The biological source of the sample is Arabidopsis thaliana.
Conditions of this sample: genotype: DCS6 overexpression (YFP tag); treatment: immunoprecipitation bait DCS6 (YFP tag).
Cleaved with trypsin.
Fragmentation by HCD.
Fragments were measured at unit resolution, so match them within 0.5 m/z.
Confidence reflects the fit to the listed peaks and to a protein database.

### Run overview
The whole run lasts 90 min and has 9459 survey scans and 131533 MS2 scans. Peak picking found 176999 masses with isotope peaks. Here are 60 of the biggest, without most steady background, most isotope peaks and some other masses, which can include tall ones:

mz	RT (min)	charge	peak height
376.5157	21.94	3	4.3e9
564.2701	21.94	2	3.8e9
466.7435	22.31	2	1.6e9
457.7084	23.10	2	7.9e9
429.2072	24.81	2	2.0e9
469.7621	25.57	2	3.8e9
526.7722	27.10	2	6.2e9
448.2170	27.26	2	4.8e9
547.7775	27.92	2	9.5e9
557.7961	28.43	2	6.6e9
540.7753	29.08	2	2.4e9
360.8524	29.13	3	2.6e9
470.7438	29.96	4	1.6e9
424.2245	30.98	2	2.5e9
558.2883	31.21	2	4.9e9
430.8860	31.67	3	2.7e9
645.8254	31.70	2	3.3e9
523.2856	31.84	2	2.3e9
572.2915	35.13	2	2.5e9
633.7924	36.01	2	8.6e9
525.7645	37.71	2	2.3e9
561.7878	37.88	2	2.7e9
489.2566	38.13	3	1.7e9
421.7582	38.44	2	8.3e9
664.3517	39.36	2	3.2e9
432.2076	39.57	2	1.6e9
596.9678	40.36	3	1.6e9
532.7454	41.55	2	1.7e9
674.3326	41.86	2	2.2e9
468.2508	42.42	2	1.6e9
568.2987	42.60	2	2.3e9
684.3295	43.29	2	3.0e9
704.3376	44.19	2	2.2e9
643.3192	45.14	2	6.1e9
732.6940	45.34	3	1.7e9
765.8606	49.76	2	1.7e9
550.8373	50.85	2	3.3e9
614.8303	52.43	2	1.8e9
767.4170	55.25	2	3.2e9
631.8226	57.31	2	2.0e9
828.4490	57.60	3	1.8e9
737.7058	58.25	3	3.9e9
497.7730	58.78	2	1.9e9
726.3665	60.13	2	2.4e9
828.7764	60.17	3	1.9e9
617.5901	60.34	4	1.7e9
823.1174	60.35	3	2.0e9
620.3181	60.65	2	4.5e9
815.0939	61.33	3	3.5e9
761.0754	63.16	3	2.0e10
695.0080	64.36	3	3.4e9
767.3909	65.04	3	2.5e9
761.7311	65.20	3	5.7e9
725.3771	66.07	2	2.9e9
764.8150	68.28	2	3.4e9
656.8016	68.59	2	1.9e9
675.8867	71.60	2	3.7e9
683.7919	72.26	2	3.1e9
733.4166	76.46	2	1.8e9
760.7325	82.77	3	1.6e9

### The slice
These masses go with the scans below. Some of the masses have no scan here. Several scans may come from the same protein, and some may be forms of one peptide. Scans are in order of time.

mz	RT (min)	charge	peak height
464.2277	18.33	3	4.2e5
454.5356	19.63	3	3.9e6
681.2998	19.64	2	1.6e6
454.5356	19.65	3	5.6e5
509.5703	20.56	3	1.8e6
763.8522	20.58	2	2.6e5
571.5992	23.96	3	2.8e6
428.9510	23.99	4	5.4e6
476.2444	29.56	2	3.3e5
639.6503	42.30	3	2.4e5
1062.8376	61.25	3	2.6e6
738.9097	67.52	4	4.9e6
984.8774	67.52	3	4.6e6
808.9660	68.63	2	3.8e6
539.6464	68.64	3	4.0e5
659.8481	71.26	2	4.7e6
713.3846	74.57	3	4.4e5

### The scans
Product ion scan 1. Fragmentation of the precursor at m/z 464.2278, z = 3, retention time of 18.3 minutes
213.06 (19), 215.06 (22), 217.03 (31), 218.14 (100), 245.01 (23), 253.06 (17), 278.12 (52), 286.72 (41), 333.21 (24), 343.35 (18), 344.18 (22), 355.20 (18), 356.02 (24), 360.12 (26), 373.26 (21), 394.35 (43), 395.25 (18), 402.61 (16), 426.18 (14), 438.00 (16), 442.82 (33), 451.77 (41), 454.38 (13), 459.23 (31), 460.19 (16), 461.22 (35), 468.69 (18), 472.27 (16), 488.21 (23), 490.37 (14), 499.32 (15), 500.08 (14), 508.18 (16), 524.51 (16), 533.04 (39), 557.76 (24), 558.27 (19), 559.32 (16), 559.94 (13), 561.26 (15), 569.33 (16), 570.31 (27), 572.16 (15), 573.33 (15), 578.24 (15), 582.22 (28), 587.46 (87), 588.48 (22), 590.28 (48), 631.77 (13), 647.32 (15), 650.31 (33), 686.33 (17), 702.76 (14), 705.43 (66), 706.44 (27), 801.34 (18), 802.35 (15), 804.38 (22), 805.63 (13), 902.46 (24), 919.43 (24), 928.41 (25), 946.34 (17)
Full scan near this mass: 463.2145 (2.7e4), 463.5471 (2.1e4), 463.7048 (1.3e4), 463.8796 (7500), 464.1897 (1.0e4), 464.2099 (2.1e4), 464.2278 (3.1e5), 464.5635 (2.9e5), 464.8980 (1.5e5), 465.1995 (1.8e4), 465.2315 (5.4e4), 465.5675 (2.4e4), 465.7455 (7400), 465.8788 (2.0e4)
Peak assignments:
y2 218.14
y3 333.21
y7++ 402.61
y4 461.22
b4 472.27
y10++ 582.22
b10++ 587.46
y5 590.28
y11++ 631.77
b6 686.33
y6 705.43
y6 isotope 706.44
b7 801.34
y7 804.38
y8 919.43
Best hit: KVDEDVDEKDAK
P(correct): 99%
Other possibilities: n/a
Protein: Pre-mRNA-splicing factor (At3g49601, B3H6J5)

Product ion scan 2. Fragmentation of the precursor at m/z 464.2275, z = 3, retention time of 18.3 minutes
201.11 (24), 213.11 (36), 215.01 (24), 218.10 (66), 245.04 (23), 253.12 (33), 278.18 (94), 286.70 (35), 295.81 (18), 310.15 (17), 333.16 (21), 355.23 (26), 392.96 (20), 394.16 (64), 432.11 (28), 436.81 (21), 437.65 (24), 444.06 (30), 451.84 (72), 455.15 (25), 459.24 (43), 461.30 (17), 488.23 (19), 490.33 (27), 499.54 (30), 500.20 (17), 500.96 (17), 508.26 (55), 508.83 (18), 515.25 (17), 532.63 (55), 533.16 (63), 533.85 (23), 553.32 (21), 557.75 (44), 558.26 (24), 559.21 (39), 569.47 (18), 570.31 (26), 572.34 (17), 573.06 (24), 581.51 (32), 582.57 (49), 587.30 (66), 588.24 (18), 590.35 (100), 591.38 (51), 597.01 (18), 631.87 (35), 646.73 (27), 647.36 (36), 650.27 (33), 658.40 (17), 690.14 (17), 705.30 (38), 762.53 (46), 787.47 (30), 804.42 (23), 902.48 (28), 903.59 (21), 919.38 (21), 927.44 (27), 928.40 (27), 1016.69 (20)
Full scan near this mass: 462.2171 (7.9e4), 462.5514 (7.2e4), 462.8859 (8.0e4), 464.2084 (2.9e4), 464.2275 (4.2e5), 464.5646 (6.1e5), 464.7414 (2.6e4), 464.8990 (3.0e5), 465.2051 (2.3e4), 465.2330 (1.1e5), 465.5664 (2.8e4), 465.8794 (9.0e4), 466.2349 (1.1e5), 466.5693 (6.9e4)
The same precursor as scan 1 and at about the same time. Shared peaks include that scan's y3, y4, y5, y6, y7, y8, y10++ and y11++.
Peak assignments:
y2-NH3 201.11
y2 218.10
y5++ 295.81
y3 333.16
b4-NH3 455.15
y4 461.30
b5-NH3 570.31
y5-H2O 572.34
y10++ 582.57
b5 or b10++ 587.30
y5 590.35
y5 isotope 591.38
y11++ 631.87
y6 705.30
y7 804.42
y8 919.38
Best hit: KVDEDVDEKDAK
P(correct): 99%
Other possibilities: n/a
Protein: Pre-mRNA-splicing factor (At3g49601, B3H6J5)

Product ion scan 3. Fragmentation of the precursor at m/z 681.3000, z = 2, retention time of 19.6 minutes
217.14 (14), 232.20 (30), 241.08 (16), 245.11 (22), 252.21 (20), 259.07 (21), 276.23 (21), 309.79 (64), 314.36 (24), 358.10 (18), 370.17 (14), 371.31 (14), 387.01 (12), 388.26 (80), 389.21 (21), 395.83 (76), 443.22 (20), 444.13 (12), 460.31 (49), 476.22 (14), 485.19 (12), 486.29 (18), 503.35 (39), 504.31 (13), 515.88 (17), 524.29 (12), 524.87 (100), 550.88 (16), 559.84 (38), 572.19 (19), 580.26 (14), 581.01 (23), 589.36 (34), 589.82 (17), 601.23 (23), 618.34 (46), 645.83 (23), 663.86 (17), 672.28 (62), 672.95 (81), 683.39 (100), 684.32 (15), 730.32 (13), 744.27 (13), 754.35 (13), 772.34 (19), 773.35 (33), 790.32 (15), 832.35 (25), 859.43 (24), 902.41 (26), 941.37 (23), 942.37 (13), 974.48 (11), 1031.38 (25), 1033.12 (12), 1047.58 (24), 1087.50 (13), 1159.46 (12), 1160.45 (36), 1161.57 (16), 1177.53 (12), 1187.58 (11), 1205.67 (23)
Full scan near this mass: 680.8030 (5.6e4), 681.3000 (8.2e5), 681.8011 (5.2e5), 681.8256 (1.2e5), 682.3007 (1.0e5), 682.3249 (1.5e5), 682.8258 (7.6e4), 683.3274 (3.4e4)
Peak assignments:
y2 232.20
b3 314.36
y3-NH3 371.31
y3 388.26
y3 isotope 389.21
y7++ 395.83
b4 443.22
y8++ 460.31
y4-NH3 486.29
y4 503.35
y4 isotope 504.31
y9++ 524.87
b5 572.19
y10++ 589.36
y5 618.34
y11++ 645.83
parent-H2O++ 672.28
b7 744.27
y7-NH3 773.35
y7 790.32
b8 859.43
y8-NH3 902.41
b9 974.48
y10 1177.53
b11 1187.58
Best hit: AIEEEGDDDRGR
P(correct): 99%
Other possibilities: n/a
Protein: Pre-mRNA-splicing factor (At3g49601, B3H6J5)

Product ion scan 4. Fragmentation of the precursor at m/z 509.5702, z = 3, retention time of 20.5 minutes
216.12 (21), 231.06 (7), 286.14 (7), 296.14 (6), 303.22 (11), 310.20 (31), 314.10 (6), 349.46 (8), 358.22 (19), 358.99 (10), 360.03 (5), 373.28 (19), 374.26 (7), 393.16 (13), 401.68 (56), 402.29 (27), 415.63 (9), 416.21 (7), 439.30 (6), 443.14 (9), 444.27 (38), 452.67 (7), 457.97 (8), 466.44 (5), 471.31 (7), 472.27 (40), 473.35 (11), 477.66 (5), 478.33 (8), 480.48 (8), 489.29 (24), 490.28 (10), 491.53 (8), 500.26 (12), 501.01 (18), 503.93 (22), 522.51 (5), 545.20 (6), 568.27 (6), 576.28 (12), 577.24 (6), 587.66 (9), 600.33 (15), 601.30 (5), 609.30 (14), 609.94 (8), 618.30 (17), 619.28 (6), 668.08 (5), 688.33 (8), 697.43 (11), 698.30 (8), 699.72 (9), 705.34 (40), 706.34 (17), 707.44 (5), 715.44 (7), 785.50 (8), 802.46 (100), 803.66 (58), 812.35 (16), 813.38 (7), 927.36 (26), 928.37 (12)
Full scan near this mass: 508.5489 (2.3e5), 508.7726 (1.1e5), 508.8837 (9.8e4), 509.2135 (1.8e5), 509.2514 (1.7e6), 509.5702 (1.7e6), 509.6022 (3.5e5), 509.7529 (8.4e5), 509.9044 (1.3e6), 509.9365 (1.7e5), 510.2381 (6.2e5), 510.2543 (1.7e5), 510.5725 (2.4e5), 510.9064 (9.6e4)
Peak assignments:
b2 286.14
y2 310.20
y5++ or b6-H2O++ 349.46
b6++ 358.22
b3 373.28
b7++ 415.63
y3 439.30
a4 444.27
b4 472.27
b4 isotope 473.35
b8++ 480.48
parent-H2O+++ 503.93
y4 568.27
b5 600.33
b5 isotope 601.30
b10++ 609.30
y5 or b6-H2O 697.43
b6 715.44
y6 812.35
y7 927.36
y7 isotope 928.37
Best hit: RESVKDDEEEYK
P(correct): 99%
Other possibilities: n/a
Protein: Pre-mRNA-splicing factor (At3g49601, B3H6J5)

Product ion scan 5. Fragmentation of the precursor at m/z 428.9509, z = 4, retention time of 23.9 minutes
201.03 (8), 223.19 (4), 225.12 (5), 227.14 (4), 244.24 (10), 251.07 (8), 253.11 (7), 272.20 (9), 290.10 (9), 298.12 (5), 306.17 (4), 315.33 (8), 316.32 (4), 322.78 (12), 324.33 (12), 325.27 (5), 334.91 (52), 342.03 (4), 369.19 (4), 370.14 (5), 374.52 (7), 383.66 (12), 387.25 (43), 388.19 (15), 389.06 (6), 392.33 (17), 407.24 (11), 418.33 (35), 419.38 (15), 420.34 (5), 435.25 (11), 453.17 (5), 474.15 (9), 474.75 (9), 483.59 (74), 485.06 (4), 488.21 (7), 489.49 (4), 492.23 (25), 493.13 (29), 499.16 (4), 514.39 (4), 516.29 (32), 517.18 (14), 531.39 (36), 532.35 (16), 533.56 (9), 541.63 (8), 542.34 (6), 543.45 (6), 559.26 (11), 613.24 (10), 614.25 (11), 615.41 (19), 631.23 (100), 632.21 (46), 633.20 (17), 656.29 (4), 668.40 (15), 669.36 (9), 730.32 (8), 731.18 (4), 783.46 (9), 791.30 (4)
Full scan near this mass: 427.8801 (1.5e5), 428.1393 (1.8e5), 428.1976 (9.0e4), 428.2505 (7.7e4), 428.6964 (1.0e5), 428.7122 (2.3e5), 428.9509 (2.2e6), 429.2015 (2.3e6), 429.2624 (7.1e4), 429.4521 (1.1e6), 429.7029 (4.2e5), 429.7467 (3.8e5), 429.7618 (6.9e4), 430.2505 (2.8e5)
Peak assignments:
a2 244.24
b2 272.20
y2 290.10
y5++ 334.91
b3-H2O 369.19
b3 387.25
b3 isotope 388.19
y6++ 392.33
y3 418.33
y8++ 492.23
b4 516.29
b4 isotope 517.18
y4 531.39
y4 isotope 532.35
b5-H2O 613.24
b5-NH3 614.25
b5 631.23
b5 isotope 632.21
y5 668.40
y5 isotope 669.36
b6 730.32
b6 isotope 731.18
y6 783.46
Best hit: RDDEDVEADHLKDR
P(correct): 99%
Other possibilities: n/a
Protein: Pre-mRNA-splicing factor (At3g49601, B3H6J5)

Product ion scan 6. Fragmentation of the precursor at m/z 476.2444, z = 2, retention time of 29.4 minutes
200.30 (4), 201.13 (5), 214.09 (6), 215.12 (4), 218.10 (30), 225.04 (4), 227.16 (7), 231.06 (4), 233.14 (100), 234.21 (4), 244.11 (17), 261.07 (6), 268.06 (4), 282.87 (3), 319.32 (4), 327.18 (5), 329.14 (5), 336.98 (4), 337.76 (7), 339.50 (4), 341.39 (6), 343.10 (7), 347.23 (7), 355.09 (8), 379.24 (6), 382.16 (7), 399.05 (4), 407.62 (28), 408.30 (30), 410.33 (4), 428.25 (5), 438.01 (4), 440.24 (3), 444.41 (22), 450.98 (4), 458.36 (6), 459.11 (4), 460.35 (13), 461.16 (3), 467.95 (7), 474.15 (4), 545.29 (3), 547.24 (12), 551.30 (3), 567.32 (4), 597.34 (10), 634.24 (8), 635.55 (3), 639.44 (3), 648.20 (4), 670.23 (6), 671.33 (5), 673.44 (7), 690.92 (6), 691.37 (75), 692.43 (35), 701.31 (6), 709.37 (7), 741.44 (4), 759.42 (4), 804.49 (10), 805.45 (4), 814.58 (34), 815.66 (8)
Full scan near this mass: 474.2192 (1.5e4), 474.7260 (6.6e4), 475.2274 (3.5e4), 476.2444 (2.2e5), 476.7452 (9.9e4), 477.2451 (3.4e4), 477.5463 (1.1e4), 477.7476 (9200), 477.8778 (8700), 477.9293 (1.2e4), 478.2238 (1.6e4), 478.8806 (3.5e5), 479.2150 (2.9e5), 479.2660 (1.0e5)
Peak assignments:
y2-NH3 201.13
y2 218.10
a2 233.14
b2-NH3 244.11
b2 261.07
y3-H2O 329.14
y3 347.23
y4 460.35
y4 isotope 461.16
b5-H2O 474.15
y5 547.24
y6 634.24
y7 691.37
y7 isotope 692.43
y8 804.49
Best hit: M[Oxidation]IGSSLEAK
P(correct): 99%
Other possibilities: n/a
Protein: Isoleucine--tRNA ligase, chloroplastic/mitochondrial (OVA2, Q8RXK8)

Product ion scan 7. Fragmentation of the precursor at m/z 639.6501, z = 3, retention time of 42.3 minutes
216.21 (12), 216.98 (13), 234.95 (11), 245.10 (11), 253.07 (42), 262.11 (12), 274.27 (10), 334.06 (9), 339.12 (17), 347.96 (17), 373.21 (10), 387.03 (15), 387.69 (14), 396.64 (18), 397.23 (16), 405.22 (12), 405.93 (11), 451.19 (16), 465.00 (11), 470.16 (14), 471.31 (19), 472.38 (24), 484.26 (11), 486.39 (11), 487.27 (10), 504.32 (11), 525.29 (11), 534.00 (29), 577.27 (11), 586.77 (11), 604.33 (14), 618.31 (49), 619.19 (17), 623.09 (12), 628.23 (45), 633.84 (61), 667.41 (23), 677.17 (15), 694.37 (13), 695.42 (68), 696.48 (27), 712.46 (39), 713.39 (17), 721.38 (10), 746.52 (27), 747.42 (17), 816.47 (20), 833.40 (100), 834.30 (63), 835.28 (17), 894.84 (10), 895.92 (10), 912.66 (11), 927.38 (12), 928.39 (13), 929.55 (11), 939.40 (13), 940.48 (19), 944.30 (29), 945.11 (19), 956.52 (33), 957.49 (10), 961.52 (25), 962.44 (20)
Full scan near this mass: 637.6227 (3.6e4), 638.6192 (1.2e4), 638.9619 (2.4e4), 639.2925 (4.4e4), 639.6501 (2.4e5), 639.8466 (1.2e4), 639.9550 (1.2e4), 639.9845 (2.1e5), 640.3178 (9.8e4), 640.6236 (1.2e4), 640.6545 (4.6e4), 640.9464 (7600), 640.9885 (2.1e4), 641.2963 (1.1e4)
Peak assignments:
y4++ 253.07
y2 274.27
b7++ 405.22
b3 471.31
y4 504.32
y5 618.31
y5 isotope 619.19
parent-H2O+++ 633.84
b6-H2O 694.37
b6-NH3 695.42
b6-NH3 isotope 696.48
b6 712.46
b6 isotope 713.39
y6 746.52
y6 isotope 747.42
y7-NH3 816.47
y7 833.40
y7 isotope 834.30
b8 956.52
b8 isotope 957.49
y8 961.52
y8 isotope 962.44
Best hit: QWRPGSPFQSQNETVR
P(correct): 99%
Other possibilities: n/a
Protein: Similarity to transcription regulator (Q9FK48)

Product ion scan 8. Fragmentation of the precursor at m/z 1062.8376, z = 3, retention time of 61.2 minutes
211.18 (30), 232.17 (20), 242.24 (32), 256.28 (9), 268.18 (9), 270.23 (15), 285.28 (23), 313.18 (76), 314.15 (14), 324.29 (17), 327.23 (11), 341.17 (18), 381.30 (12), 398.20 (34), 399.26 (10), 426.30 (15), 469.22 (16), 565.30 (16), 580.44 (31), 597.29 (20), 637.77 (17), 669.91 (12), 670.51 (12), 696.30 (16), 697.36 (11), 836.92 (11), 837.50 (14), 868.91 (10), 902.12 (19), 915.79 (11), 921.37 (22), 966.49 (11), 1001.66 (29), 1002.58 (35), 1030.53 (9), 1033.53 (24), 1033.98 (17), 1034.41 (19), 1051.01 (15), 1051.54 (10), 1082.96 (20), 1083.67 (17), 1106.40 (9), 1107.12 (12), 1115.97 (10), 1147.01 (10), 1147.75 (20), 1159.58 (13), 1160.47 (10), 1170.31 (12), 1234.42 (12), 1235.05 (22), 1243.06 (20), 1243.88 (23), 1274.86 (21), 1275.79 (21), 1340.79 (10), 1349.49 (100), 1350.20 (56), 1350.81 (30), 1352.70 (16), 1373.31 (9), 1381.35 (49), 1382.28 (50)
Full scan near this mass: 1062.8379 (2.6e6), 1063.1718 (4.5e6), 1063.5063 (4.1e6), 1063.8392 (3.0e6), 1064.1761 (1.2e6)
Peak assignments:
y2 232.17
b3 256.28
b4 313.18
b5 426.30
y5 565.30
y11++ 669.91
y15++ 868.91
y24+++ 921.37
y18++ 1033.53
y19++ 1082.96
y20++ 1147.01
y24++ 1381.35
Best hit: AALGLPDQQQVAEEGIIDDEPM[Oxidation]REGFEGR
P(correct): 90%
Other possibilities: n/a
Protein: Pre-mRNA-splicing factor (At3g49601, B3H6J5)

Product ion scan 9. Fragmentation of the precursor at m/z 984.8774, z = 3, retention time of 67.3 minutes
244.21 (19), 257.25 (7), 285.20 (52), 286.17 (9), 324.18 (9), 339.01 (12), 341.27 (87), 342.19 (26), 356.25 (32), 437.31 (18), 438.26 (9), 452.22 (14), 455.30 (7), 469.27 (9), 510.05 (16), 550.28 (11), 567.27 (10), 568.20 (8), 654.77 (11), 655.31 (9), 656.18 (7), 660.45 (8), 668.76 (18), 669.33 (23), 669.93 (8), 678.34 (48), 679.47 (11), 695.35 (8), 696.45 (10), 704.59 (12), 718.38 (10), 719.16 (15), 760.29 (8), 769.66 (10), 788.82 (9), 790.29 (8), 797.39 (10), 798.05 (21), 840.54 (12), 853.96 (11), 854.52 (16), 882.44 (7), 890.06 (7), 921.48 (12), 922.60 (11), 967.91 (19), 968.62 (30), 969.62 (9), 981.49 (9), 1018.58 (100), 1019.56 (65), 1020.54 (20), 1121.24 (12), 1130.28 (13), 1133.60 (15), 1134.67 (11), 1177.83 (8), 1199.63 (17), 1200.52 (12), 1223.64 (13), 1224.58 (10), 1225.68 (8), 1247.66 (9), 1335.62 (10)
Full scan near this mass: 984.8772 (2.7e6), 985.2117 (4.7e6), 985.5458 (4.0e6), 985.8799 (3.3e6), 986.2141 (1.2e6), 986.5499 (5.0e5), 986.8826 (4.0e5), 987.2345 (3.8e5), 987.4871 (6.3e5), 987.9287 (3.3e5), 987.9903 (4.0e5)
Peak assignments:
y2 244.21
a3 257.25
b3 285.20
y3 341.27
b4 356.25
b5-H2O 437.31
b5 455.30
y4 469.27
y9++ 510.05
b6-NH3 or y10++ 567.27
b19+++ 678.34
b13++ 718.38
b15++ 797.39
b16++ 853.96
y8 921.48
b18++ 967.91
y9 1018.58
y9 isotope 1019.56
y10 1133.60
y10 isotope 1134.67
b11 1199.63
b11 isotope 1200.52
Best hit: NGIAVEKPIYNHVTGLLDPPELIQPPK
P(correct): 99%
Other possibilities: n/a
Protein: Phosphoribulokinase, chloroplastic (At1g32060, P25697)

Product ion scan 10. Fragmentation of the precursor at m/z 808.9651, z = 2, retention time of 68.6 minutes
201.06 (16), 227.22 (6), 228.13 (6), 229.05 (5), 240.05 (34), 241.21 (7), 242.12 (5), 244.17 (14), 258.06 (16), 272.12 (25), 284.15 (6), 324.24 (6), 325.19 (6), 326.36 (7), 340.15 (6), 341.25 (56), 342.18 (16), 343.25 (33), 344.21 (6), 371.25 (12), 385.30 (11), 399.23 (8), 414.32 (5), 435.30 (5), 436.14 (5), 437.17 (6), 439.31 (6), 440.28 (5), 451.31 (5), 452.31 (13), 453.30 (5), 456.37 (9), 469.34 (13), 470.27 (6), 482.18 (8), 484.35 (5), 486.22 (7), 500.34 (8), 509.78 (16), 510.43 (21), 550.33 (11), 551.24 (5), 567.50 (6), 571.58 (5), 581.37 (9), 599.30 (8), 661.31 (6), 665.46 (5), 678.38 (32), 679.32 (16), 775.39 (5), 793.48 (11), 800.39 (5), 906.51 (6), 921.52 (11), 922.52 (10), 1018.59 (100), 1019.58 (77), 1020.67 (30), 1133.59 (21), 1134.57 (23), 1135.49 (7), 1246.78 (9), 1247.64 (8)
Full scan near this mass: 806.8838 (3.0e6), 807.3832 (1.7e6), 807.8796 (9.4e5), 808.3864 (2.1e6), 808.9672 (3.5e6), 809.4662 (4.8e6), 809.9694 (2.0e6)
Relative to scan 9, this peptide measures about 1335.69 Da lighter. Shared peaks include that scan's y2, y3, y4, y8, y9, y9++ and y10.
Peak assignments:
b2 201.06
y2-NH3 227.22
b3-H2O 240.05
y2 244.17
b3 258.06
y3-NH3 324.24
y3 341.25
a4 343.25
b4 371.25
y4-H2O 451.31
y4-NH3 or y8-H2O++ 452.31
a5 456.37
y4 469.34
b5 484.35
y9++ 509.78
y10++ 567.50
b6-H2O 581.37
b6 599.30
b7-H2O or y6-NH3 678.38
b8-H2O 775.39
b8 793.48
y8 921.52
b9 922.52
y9 1018.59
y9 isotope 1019.58
y10 1133.59
y11 1246.78
y11 isotope 1247.64
Best hit: VTGLLDPPELIQPPK
P(correct): 99%
Other possibilities: n/a
Protein: Phosphoribulokinase, chloroplastic (At1g32060, P25697)

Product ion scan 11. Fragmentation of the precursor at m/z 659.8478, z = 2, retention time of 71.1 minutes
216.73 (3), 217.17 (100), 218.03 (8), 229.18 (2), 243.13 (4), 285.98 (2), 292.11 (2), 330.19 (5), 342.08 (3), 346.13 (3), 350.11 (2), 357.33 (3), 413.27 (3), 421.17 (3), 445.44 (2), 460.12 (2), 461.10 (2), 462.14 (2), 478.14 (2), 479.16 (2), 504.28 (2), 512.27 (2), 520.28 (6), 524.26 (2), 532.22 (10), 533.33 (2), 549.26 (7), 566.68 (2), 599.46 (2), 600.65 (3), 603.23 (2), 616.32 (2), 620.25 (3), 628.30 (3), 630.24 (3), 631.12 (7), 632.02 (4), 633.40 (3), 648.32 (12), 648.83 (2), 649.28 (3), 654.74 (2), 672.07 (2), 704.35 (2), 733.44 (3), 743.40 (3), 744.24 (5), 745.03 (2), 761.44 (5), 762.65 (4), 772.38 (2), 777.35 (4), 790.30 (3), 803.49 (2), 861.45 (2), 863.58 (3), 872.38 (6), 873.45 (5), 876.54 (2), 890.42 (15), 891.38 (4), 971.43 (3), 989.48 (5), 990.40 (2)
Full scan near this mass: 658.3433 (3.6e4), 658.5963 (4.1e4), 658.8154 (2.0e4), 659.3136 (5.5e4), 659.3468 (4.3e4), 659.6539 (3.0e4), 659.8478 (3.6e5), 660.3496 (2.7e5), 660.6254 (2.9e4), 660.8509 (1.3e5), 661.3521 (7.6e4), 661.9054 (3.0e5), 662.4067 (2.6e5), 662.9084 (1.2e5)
Peak assignments:
y2 217.17
b2 292.11
y3 330.19
b3-NH3 346.13
b4-H2O 460.12
b4-NH3 461.10
b4 478.14
b5-NH3 532.22
b5-NH3 isotope 533.33
b5 549.26
b6-H2O 630.24
b6 648.32
a7 733.44
b7-H2O 743.40
b7 761.44
b8-H2O 872.38
b8 890.42
b8 isotope 891.38
b9-H2O 971.43
b9 989.48
b9 isotope 990.40
Best hit: QYADAVIEVLPT
P(correct): 99%
Other possibilities: n/a
Protein: Phosphoribulokinase, chloroplastic (At1g32060, P25697)

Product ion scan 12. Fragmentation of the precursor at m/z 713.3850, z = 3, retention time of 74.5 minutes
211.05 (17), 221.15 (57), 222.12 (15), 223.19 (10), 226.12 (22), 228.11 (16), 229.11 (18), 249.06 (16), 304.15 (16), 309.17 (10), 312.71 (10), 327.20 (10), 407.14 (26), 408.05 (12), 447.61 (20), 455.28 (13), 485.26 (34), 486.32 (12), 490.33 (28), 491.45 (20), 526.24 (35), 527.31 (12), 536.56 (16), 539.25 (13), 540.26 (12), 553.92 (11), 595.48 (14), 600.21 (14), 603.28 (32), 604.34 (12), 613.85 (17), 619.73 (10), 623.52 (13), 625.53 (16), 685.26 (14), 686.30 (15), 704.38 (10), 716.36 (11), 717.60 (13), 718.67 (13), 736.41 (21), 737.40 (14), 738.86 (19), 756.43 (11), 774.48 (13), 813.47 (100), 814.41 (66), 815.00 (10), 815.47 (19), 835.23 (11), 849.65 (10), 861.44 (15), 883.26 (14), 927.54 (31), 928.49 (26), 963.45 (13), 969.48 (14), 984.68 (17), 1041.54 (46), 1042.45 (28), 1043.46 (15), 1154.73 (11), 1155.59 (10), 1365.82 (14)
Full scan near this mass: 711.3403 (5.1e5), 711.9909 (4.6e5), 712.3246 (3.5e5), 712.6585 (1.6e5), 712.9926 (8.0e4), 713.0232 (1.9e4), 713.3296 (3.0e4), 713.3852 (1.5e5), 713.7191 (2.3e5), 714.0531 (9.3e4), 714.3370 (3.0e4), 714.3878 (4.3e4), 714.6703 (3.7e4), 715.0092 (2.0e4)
Peak assignments:
a2 221.15
b2 249.06
y2 304.15
y3 490.33
y4 603.28
y4 isotope 604.34
y10-H2O++ 625.53
b6-H2O 685.26
b6-NH3 686.30
y5 716.36
y12++ 718.67
b7-H2O 756.43
b7 774.48
y6 813.47
y6 isotope 814.41
y7 927.54
b9 984.68
y8 1041.54
y8 isotope 1042.45
y9 1154.73
y9 isotope 1155.59
Best hit: TFPQTQAPIINNPLLWER
P(correct): 99%
Other possibilities: n/a
Protein: Similarity to transcription regulator (Q9FK48)

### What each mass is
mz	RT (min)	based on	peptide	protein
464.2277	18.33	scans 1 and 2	KVDEDVDEKDAK	Pre-mRNA-splicing factor (B3H6J5)
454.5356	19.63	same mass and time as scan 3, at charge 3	AIEEEGDDDRGR	Pre-mRNA-splicing factor (B3H6J5)
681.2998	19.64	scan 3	AIEEEGDDDRGR	Pre-mRNA-splicing factor (B3H6J5)
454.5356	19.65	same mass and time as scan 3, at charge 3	AIEEEGDDDRGR	Pre-mRNA-splicing factor (B3H6J5)
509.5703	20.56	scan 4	RESVKDDEEEYK	Pre-mRNA-splicing factor (B3H6J5)
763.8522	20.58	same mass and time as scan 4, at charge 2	RESVKDDEEEYK	Pre-mRNA-splicing factor (B3H6J5)
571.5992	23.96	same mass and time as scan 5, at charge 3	RDDEDVEADHLKDR	Pre-mRNA-splicing factor (B3H6J5)
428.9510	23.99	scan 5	RDDEDVEADHLKDR	Pre-mRNA-splicing factor (B3H6J5)
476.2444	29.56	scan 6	M[Oxidation]IGSSLEAK	OVA2
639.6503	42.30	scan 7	QWRPGSPFQSQNETVR	Similarity to transcription regulator (Q9FK48)
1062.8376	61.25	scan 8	AALGLPDQQQVAEEGIIDDEPM[Oxidation]REGFEGR	Pre-mRNA-splicing factor (B3H6J5)
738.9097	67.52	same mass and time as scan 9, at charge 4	NGIAVEKPIYNHVTGLLDPPELIQPPK	At1g32060
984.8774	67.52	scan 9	NGIAVEKPIYNHVTGLLDPPELIQPPK	At1g32060
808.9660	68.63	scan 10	VTGLLDPPELIQPPK	At1g32060
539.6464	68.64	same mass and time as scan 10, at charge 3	VTGLLDPPELIQPPK	At1g32060
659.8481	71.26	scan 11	QYADAVIEVLPT	At1g32060
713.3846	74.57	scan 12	TFPQTQAPIINNPLLWER	Similarity to transcription regulator (Q9FK48)

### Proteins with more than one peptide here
- Scans 1, 2, 3, 4, 5 and 8: 5 peptides of Pre-mRNA-splicing factor (At3g49601, B3H6J5). These scans cover residues 135-163, 181-192, 370-383, 513-524 and 529-540 of its 591 residues.
- Scans 7 and 12: 2 peptides of Similarity to transcription regulator (Q9FK48). These scans cover residues 474-489 and 770-787 of its 889 residues.
- Scans 9, 10 and 11: 3 peptides of Phosphoribulokinase, chloroplastic (At1g32060, P25697). These scans cover residues 139-165 and 236-247 of its 395 residues.